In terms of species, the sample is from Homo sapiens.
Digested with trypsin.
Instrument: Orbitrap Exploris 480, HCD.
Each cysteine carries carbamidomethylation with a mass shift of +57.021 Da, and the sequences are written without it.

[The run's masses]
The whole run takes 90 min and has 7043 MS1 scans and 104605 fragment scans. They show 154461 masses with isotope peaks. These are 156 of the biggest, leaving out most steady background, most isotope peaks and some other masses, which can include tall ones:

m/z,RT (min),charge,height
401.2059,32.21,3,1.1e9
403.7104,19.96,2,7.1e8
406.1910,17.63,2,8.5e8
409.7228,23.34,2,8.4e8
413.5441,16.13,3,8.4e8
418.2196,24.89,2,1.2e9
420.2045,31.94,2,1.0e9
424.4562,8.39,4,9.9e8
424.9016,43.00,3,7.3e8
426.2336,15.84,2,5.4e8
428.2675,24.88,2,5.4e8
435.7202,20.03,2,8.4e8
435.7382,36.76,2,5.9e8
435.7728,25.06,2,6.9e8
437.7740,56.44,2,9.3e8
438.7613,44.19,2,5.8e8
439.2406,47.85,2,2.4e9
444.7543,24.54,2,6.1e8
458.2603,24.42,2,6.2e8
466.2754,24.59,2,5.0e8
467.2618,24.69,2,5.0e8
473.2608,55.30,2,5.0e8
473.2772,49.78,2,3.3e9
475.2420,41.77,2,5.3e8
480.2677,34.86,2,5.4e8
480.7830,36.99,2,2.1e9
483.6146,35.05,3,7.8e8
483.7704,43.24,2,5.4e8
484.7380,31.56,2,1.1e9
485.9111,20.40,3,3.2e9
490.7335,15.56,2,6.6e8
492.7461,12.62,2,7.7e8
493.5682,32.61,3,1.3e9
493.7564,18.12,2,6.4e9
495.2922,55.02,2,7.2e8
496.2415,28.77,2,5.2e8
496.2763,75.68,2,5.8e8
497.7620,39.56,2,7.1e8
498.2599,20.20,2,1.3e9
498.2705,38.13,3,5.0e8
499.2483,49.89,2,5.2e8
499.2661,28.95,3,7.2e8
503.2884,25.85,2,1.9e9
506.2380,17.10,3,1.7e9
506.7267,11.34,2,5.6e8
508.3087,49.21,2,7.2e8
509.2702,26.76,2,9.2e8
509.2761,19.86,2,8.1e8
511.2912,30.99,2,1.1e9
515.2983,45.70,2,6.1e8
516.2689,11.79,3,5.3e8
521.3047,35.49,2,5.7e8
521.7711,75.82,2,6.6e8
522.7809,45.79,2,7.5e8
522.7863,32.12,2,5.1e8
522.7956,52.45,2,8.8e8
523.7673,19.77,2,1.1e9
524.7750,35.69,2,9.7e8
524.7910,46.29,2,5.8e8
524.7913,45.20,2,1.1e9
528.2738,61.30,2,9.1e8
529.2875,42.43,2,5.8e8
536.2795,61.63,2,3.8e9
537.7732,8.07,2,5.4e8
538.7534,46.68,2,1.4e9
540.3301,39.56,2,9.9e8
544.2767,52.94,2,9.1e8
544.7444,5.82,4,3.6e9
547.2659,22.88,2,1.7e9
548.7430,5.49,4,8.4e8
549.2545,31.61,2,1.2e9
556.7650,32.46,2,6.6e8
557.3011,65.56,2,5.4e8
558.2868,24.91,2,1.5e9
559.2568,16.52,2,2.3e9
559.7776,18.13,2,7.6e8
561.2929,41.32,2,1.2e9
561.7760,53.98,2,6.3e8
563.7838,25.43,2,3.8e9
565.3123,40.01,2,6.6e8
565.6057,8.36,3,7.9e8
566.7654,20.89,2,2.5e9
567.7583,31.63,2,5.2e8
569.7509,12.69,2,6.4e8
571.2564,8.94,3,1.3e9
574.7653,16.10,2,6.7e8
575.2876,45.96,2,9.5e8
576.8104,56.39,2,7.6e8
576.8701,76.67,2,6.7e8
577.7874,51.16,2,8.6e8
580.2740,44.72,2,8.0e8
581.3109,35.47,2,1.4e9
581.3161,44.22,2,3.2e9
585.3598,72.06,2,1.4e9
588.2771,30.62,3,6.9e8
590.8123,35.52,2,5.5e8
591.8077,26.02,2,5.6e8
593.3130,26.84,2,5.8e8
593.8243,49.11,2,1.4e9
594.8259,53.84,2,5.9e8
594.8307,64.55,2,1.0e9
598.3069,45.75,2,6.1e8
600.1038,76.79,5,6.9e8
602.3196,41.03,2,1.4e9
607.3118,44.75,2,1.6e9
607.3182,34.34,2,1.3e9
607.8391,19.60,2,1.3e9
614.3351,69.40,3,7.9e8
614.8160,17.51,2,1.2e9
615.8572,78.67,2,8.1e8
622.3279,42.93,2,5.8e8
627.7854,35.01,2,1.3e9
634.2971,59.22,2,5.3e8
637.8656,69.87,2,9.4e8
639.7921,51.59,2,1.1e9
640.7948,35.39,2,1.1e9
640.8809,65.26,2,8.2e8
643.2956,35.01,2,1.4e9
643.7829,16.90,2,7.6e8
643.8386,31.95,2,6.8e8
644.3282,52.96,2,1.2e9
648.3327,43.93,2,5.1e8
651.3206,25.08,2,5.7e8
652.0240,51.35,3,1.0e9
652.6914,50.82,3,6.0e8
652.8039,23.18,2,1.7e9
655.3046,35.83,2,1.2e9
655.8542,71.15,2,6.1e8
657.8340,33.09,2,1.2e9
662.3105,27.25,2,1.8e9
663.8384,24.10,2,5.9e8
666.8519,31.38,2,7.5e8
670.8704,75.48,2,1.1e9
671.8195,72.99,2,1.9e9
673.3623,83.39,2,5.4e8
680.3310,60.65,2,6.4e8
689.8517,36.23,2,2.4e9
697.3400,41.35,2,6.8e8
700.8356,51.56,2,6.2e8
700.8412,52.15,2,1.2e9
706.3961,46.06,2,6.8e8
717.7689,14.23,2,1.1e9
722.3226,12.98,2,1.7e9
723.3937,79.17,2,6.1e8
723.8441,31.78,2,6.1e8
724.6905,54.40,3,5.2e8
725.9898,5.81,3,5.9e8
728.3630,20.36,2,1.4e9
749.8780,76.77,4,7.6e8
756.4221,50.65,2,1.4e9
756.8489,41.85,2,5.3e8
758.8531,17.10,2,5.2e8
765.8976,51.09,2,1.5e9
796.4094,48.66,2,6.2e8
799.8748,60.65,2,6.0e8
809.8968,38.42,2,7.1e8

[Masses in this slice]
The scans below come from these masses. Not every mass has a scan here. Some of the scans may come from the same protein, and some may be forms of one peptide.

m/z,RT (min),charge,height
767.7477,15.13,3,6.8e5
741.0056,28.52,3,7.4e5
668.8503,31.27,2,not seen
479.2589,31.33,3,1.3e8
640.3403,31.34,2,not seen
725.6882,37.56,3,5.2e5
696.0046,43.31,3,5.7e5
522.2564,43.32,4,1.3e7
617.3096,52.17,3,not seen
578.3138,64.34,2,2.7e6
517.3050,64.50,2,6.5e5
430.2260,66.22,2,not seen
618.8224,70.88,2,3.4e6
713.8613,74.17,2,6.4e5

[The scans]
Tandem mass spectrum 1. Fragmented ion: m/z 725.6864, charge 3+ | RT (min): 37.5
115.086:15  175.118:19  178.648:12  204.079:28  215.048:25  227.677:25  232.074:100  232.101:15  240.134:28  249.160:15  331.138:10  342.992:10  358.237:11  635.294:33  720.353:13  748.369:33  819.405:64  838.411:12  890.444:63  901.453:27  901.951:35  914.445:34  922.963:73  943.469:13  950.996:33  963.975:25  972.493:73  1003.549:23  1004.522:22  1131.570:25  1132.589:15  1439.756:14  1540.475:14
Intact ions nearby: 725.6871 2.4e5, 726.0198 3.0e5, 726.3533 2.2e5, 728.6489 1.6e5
Possible identities:
  ACVGNAYHK[Carbamyl]QLAALNCSVR	0.85
Protein: Nuclear pore complex protein Nup50 (NUP50, Q9UKX7)
Peak identities:
mz,ion
175.118,y(1)
204.079,a(2)
232.074,b(2)
331.138,b(3)
635.294,y(5)
748.369,y(6)
819.405,y(7)
890.444,y(8)
914.445,y(16)-17(2+)
922.963,y(16)(2+)
963.975,y(17)-17(2+)
972.493,y(17)(2+)
1003.549,y(9)
1439.756,y(12)

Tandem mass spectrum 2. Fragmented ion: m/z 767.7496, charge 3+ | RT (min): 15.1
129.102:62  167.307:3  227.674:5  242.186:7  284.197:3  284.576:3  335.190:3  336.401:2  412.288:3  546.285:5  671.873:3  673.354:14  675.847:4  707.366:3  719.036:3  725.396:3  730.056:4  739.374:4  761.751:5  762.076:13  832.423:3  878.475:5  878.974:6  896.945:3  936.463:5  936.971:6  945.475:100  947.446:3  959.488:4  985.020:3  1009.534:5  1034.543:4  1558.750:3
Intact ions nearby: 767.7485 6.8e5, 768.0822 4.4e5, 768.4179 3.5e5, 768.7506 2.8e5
Possible identities:
  LGIKPESVQPHRPTTNPNTSK	0.90
Protein: Cysteine and glycine-rich protein 2 (CSRP2, Q16527)
Peak identities:
mz,ion
129.102,y(1)-18
242.186,int IK
284.197,b(3)
335.190,y(3)
412.288,b(4)
546.285,y(5)
671.873,b(12)(2+)
739.374,y(13)(2+)
762.076,precursor-17(3+)
832.423,y(15)(2+)
878.475,b(16)(2+)
878.974,b(16)(2+) 13C
896.945,y(16)(2+)
936.463,y(17)-18(2+)
936.971,y(17)-18(2+) 13C
945.475,y(17)(2+)
1034.543,b(19)(2+)

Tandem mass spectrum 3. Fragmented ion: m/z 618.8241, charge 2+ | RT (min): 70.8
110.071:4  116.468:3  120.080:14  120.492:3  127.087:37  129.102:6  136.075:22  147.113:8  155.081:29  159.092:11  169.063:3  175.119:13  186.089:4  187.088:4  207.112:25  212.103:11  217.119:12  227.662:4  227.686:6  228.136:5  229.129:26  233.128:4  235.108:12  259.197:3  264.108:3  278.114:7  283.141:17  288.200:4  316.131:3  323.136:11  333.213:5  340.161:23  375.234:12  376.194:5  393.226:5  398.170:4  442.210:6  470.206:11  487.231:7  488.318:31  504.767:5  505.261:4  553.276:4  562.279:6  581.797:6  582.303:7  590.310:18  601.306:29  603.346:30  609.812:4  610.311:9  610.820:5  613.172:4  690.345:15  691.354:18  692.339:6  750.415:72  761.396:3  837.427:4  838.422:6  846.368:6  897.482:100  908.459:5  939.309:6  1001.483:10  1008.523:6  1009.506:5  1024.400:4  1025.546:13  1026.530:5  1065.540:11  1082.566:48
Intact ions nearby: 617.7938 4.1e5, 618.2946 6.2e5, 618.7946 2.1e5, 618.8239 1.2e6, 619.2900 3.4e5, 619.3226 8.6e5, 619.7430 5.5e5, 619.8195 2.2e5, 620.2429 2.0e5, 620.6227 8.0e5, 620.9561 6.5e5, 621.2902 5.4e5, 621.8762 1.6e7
Possible identities:
  GPGQFFDLSIR	0.99
Protein: Galectin-4 (LGALS4, P56470)
Peak identities:
mz,ion
120.080,imm F
127.087,a(2)
155.081,b(2)
175.119,y(1)
186.089,int GQ
212.103,b(3)
283.141,int PGQ
288.200,y(2)
323.136,b(4)-17
340.161,b(4)
375.234,y(3)
470.206,b(5)-17
487.231,b(5)
488.318,y(4)
581.797,y(10)-17(2+)
582.303,y(10)-17(2+) 13C
590.310,y(10)(2+)
603.346,y(5)
609.812,precursor-18(2+)
610.311,precursor-17(2+)
750.415,y(6)
897.482,y(7)
1008.523,y(8)-17
1025.546,y(8)
1065.540,y(9)-17
1082.566,y(9)

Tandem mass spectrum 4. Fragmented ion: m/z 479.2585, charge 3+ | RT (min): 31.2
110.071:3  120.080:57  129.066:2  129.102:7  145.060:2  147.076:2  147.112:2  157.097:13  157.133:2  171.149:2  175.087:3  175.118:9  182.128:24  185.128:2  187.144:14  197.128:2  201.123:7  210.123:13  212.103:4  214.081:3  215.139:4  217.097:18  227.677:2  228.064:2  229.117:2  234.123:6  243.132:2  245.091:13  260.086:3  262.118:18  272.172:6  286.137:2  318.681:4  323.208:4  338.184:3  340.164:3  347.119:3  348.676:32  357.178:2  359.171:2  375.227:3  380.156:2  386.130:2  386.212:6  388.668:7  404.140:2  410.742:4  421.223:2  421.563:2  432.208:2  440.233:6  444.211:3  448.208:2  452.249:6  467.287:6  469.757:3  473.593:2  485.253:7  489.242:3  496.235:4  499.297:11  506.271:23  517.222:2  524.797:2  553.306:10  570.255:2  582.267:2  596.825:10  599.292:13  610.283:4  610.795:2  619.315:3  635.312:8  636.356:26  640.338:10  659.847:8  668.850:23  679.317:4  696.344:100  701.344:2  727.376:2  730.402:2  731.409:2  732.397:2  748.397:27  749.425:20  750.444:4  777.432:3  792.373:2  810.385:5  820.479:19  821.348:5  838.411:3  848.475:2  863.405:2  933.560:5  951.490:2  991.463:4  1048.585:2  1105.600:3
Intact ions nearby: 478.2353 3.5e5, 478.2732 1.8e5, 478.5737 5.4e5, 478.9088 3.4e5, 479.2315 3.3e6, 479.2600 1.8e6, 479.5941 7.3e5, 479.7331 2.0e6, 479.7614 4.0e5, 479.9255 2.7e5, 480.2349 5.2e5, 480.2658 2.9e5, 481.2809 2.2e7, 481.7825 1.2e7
Possible identities:
  VGSSGDIALHINPR	0.99
Protein: Galectin-4 (LGALS4, P56470)
Peak identities:
mz,ion
110.071,imm H
129.102,a(2)
157.097,b(2)
175.118,y(1)
260.086,int SGD
272.172,y(2)
286.137,int GDI
318.681,y(5)(2+)
347.119,int SSGD
357.178,int GDIA
375.227,y(6)(2+)
386.212,y(3)
410.742,y(7)(2+)
467.287,y(8)(2+)
499.297,y(4)
524.797,y(9)(2+)
553.306,y(10)(2+)
596.825,y(11)(2+)
636.356,y(5)
640.338,y(12)(2+)
659.847,y(13)-18(2+)
668.850,y(13)(2+)
820.479,y(7)
933.560,y(8)
1048.585,y(9)
1105.600,y(10)
Looks chimeric with: FNPNFYR/2 at m/z 479.23, with b(2) 262.118, y(2) 338.184, b(3) 359.171, y(3) 485.253, y(4) 599.292, y(5) 696.344, y(6) 810.385

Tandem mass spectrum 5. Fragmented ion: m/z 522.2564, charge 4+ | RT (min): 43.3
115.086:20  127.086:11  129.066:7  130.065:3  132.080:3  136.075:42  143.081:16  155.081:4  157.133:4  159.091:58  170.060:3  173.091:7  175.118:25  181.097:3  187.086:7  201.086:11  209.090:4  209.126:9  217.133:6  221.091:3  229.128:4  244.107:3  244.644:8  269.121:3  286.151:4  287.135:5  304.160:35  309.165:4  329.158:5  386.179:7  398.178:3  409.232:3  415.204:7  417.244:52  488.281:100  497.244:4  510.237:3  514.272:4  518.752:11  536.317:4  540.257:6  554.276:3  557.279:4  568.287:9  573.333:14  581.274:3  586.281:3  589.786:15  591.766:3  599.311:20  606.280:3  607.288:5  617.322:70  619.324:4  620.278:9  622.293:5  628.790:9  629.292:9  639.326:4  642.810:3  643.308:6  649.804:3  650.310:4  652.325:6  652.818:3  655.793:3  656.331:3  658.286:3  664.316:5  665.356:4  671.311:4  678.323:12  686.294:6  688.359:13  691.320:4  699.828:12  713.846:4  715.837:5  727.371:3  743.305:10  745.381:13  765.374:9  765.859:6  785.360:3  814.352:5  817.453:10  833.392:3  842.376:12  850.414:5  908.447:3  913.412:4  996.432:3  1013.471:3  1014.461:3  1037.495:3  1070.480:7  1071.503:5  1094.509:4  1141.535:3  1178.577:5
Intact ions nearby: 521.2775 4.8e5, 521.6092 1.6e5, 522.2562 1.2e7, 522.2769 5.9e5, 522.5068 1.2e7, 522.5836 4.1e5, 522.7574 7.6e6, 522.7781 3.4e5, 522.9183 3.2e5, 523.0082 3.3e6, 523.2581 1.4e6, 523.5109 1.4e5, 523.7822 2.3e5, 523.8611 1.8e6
Possible identities:
  ATSSPMLYEVVYEAGALER	0.90
Protein: Cyclic AMP-responsive element-binding protein 3-like protein 4 (CREB3L4, Q8TEY5)
Peak identities:
mz,ion
136.075,imm Y
155.081,b(2)-18
173.091,b(2)
175.118,y(1)
209.126,y(3)(2+)
244.644,y(4)(2+)
286.151,y(2)-18
287.135,y(2)-17
304.160,y(2)
417.244,y(3)
488.281,y(4)
599.311,y(6)-17
727.371,y(7)-18
745.381,y(7)
908.447,y(8)
1178.577,b(11)

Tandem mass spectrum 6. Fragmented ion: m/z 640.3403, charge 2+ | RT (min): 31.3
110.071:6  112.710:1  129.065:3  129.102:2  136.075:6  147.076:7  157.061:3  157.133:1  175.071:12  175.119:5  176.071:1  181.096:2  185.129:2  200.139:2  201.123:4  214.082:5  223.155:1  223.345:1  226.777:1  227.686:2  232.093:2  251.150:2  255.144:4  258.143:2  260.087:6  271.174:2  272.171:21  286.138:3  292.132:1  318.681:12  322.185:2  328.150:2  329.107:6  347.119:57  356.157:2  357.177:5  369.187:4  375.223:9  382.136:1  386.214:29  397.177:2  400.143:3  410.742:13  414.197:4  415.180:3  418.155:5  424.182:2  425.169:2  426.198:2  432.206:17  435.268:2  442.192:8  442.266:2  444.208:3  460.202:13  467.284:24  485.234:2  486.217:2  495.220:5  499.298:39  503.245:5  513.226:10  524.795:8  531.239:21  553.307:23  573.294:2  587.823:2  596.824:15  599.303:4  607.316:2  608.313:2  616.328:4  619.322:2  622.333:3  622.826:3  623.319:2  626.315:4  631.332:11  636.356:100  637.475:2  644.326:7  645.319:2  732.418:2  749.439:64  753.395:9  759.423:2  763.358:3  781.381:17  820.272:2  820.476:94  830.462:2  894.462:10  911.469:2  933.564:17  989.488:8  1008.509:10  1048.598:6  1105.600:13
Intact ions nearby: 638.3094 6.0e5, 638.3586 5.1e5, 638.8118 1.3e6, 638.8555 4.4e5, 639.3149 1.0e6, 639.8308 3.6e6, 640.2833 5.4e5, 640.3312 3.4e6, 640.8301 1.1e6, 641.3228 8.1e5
Compared with scan 4, the neutral mass is about 156.09 Da lighter. Recurring here: scan 4's y(7), y(7)(2+), y(8), y(8)(2+), y(9)(2+), y(10), y(10)(2+) and y(11)(2+).
Possible identities:
  SSGDIALHINPR	0.99
Protein: Galectin-4 (LGALS4, P56470)
Peak identities:
mz,ion
110.071,imm H
147.076,a(2)
157.061,b(2)-18
157.133,int IA-28
175.071,b(2)
175.119,y(1)
185.129,int IA
214.082,b(3)-18
223.155,int LH-28
232.093,b(3)
251.150,int LH
255.144,y(2)-17
260.087,int SGD
272.171,y(2)
286.138,int GDI
322.185,int ALH
329.107,b(4)-18
347.119,b(4)
357.177,int GDIA
369.187,y(3)-17
375.223,y(6)(2+)
386.214,y(3)
410.742,y(7)(2+)
432.206,a(5)
435.268,int IALH
442.192,b(5)-18
460.202,b(5)
467.284,y(8)(2+)
499.298,y(4)
503.245,a(6)
513.226,b(6)-18
524.795,y(9)(2+)
531.239,b(6)
553.307,y(10)(2+)
587.823,y(11)-18(2+)
596.824,y(11)(2+)
616.328,a(7)
626.315,b(7)-18
631.332,precursor-18(2+)
636.356,y(5)
644.326,b(7)
732.418,y(6)-17
749.439,y(6)
781.381,b(8)
820.476,y(7)
894.462,b(9)
933.564,y(8)
1008.509,b(10)
1105.600,y(10)

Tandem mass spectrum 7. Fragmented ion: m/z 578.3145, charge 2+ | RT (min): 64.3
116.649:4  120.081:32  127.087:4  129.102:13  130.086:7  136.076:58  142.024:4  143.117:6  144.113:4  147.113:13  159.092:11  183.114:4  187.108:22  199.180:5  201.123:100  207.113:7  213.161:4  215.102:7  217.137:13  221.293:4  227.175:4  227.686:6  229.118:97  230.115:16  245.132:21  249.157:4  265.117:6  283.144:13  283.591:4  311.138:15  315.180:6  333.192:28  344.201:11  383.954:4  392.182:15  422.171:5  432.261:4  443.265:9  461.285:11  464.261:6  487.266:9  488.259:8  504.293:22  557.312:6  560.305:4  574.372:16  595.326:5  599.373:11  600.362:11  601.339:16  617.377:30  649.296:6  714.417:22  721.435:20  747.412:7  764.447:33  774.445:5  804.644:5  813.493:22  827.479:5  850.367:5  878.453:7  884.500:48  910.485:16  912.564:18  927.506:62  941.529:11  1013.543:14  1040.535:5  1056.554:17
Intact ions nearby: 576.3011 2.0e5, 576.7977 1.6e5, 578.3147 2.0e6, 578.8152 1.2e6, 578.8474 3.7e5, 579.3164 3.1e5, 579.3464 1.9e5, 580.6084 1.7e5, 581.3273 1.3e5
Possible identities:
  VEYFLK[Carbamyl]WK	0.90
Protein: Chromobox protein homolog 3 (CBX3, Q13185)
Peak identities:
mz,ion
120.081,imm F
129.102,y(1)-18
130.086,y(1)-17
136.076,imm Y
147.113,y(1)
159.092,imm W
201.123,a(2)
229.118,b(2)
283.144,int YF-28
311.138,int YF
315.180,y(2)-18
333.192,y(2)
392.182,b(3)
432.261,int FLK[Carbamyl]
464.261,y(6)(2+)
487.266,y(3)-17
504.293,y(3)
595.326,int YFLK[Carbamyl]
617.377,y(4)
747.412,y(5)-17
764.447,y(5)
910.485,y(6)-17
927.506,y(6)
1056.554,y(7)

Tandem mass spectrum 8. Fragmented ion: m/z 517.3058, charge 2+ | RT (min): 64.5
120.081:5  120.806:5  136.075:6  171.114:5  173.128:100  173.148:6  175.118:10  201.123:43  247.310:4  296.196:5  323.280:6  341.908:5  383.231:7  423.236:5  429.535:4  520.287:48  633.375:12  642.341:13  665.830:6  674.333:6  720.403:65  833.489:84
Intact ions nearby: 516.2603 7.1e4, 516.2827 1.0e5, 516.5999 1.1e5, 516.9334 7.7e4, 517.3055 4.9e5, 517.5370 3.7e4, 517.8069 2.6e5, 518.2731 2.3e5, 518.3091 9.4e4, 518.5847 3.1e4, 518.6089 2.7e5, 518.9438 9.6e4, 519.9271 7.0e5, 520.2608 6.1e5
Possible identities:
  TVISLPTFR	0.99
Protein: Fibulin-1 (FBLN1, P23142)
Peak identities:
mz,ion
120.081,imm F
173.128,a(2)
175.118,y(1)
201.123,b(2)
296.196,b(3)-18
383.231,b(4)-18
423.236,y(3)
520.287,y(4)
633.375,y(5)
720.403,y(6)
833.489,y(7)

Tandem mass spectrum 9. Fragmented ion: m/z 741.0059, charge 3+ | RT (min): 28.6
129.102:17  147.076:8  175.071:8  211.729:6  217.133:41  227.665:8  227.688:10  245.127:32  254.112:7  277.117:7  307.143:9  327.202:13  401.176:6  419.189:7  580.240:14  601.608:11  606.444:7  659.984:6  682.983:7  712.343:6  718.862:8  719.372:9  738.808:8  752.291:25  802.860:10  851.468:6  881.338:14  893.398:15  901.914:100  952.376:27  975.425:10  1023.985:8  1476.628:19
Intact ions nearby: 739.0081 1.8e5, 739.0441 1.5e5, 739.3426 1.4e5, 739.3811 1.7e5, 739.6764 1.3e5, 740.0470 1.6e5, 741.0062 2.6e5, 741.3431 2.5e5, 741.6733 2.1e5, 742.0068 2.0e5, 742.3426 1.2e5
Possible identities:
  SSPFPTKPLEGQAEGDSGECK	0.90
Protein: Nuclear pore complex protein Nup50 (NUP50, Q9UKX7)
Peak identities:
mz,ion
129.102,y(1)-18
147.076,a(2)
175.071,b(2)
217.133,int PF-28
245.127,int PF
254.112,b(3)-18
307.143,y(2)
327.202,int PTK
401.176,b(4)-18
419.189,b(4)
580.240,y(5)
682.983,y(19)(3+)
738.808,y(14)(2+)
752.291,y(7)
802.860,y(15)(2+)
881.338,y(8)
893.398,y(17)-17(2+)
901.914,y(17)(2+)
952.376,y(9)
1023.985,y(19)(2+)
1476.628,y(14)

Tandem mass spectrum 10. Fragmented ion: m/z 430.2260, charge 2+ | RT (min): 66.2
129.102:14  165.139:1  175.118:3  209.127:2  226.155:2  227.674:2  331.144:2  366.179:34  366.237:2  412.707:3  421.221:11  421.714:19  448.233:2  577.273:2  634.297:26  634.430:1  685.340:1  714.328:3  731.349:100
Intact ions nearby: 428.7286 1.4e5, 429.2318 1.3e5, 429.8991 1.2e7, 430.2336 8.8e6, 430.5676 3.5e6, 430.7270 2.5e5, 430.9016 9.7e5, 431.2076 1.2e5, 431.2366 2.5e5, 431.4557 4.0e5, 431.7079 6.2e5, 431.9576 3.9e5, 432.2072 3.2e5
Possible identities:
  KPGGSSGGGR	0.85
Protein: Solute carrier organic anion transporter family member 3A1 (SLCO3A1, Q9UIG8)
Peak identities:
mz,ion
175.118,y(1)
209.127,b(2)-17
226.155,b(2)
366.179,y(9)(2+)
421.221,precursor-18(2+)
421.714,precursor-17(2+)
577.273,y(7)
634.297,y(8)
685.340,b(9)
714.328,y(9)-17
731.349,y(9)

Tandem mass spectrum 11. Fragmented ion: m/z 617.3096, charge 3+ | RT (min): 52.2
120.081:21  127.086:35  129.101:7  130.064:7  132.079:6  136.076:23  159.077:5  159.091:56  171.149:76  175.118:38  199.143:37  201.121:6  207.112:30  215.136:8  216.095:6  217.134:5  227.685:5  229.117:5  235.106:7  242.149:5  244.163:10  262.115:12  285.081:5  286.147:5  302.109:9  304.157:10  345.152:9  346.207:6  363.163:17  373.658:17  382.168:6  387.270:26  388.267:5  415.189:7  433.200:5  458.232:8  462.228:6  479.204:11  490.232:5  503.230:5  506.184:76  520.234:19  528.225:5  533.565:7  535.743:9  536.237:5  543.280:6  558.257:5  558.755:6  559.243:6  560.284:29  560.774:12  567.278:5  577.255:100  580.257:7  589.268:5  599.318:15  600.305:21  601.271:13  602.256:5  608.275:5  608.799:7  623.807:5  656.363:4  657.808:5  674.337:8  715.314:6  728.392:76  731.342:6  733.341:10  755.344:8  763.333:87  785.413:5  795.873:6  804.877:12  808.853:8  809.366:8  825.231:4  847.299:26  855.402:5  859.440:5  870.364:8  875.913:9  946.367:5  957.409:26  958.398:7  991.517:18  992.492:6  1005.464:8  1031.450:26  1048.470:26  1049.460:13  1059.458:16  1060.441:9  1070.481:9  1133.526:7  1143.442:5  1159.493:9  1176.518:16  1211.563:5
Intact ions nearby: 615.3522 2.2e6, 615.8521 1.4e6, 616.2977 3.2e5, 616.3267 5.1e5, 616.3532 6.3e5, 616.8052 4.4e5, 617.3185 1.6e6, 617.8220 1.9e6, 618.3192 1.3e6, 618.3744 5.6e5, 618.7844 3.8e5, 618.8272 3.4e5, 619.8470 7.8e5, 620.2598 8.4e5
Possible identities: no peptide assigned

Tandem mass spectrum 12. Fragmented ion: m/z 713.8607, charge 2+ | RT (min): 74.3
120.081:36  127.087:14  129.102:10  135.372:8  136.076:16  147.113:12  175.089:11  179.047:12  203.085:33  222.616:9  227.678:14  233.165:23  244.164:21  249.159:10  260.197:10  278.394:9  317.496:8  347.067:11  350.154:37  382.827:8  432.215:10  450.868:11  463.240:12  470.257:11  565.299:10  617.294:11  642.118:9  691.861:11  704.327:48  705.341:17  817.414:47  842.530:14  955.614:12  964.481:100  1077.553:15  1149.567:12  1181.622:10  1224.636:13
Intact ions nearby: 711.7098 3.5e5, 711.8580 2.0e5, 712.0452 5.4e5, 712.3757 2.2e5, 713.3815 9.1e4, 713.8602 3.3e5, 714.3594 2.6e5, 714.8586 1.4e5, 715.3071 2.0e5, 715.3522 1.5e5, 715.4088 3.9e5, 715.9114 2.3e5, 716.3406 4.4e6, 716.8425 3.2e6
Possible identities:
  AMFIFLSNAGAER	0.99
Protein: Torsin-1A (TOR1A, O14656)
Peak identities:
mz,ion
120.081,imm F
175.089,a(2)
203.085,b(2)
350.154,b(3)
432.215,y(4)
463.240,b(4)
617.294,y(6)
704.327,y(7)
705.341,precursor-17(2+)
817.414,y(8)
964.481,y(9)
1077.553,y(10)
1224.636,y(11)

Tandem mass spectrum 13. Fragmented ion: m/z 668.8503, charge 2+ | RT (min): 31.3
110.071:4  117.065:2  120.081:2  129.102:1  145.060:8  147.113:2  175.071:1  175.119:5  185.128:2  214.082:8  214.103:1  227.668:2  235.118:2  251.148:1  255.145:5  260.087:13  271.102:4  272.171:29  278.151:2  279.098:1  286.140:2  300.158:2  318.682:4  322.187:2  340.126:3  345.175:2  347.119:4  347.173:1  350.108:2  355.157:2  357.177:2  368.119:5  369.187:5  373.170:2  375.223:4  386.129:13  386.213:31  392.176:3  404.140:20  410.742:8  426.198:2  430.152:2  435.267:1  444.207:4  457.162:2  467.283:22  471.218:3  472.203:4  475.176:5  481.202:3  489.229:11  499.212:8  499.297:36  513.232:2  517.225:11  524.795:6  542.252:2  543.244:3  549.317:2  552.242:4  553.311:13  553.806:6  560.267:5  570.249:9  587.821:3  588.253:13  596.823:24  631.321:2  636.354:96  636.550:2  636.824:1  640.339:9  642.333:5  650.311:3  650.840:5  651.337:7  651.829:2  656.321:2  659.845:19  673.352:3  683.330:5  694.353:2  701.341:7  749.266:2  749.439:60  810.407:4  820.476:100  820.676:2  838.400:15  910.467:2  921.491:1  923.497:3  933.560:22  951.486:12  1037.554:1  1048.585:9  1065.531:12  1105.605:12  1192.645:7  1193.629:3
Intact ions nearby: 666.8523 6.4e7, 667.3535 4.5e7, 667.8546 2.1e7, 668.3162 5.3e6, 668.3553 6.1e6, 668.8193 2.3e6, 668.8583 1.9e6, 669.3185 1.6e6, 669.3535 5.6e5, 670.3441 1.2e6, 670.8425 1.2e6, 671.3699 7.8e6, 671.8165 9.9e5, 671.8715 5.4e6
Relative to scan 6, this peptide measures about 57.02 Da heavier. Recurring here: scan 6's y(7), y(7)(2+), y(8), y(8)(2+), y(9)(2+), y(10), y(10)(2+) and y(11)(2+). Shifted by that mass: that scan's b(4) to 404.140 (b(5) here), b(5) to 517.225 (b(6) here), b(7) to 701.341 (b(8) here), b(8) to 838.400 (b(9) here), b(9) to 951.486 (b(10) here).
Possible identities:
  GSSGDIALHINPR	0.99
Protein: Galectin-4 (LGALS4, P56470)
Peak identities:
mz,ion
110.071,imm H
117.065,a(2)
145.060,b(2)
175.071,int SS
175.119,y(1)
185.128,int IA
214.082,b(3)-18
251.148,int LH
255.145,y(2)-17
260.087,int SGD
271.102,b(4)-18
272.171,y(2)
286.140,int GDI
322.187,int ALH
347.119,int SSGD
357.177,int GDIA
369.187,y(3)-17
373.170,int SGDI
375.223,y(6)(2+)
386.129,b(5)-18
386.213,y(3)
404.140,b(5)
410.742,y(7)(2+)
435.267,int IALH
467.283,y(8)(2+)
489.229,a(6)
499.212,b(6)-18
499.297,y(4)
517.225,b(6)
524.795,y(9)(2+)
553.311,y(10)(2+)
570.249,b(7)-18
587.821,y(11)-18(2+)
596.823,y(11)(2+)
636.354,y(5)
640.339,y(12)(2+)
659.845,precursor-18(2+)
673.352,a(8)
683.330,b(8)-18
701.341,b(8)
749.439,y(6)
810.407,a(9)
820.476,y(7)
838.400,b(9)
923.497,a(10)
933.560,y(8)
951.486,b(10)
1048.585,y(9)
1065.531,b(11)
1105.605,y(10)
1192.645,y(11)

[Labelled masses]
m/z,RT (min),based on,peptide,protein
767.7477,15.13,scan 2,LGIKPESVQPHRPTTNPNTSK,CSRP2
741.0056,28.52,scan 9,SSPFPTKPLEGQAEGDSGECK,NUP50
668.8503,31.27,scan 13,GSSGDIALHINPR,LGALS4
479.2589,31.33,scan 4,VGSSGDIALHINPR,LGALS4
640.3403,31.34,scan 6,SSGDIALHINPR,LGALS4
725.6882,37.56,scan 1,ACVGNAYHK[Carbamyl]QLAALNCSVR,NUP50
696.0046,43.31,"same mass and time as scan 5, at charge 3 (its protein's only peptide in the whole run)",ATSSPMLYEVVYEAGALER,CREB3L4 (rests on one peptide)
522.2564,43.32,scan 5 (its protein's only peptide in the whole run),ATSSPMLYEVVYEAGALER,CREB3L4 (rests on one peptide)
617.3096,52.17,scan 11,unassigned,-
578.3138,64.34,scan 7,VEYFLK[Carbamyl]WK,CBX3
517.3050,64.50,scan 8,TVISLPTFR,FBLN1
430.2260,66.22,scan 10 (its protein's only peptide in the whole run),KPGGSSGGGR,SLCO3A1 (rests on one peptide)
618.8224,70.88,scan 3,GPGQFFDLSIR,LGALS4
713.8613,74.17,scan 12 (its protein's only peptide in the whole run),AMFIFLSNAGAER,TOR1A (rests on one peptide)

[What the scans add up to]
- Scans 1 and 9: 2 peptides of Nuclear pore complex protein Nup50 (NUP50, Q9UKX7). These scans cover residues 150-168 and 314-334 of its 468 residues.
- Scans 3, 4, 6 and 13: 4 peptides of Galectin-4 (LGALS4, P56470). These scans cover residues 227-240 and 269-279 of its 323 residues.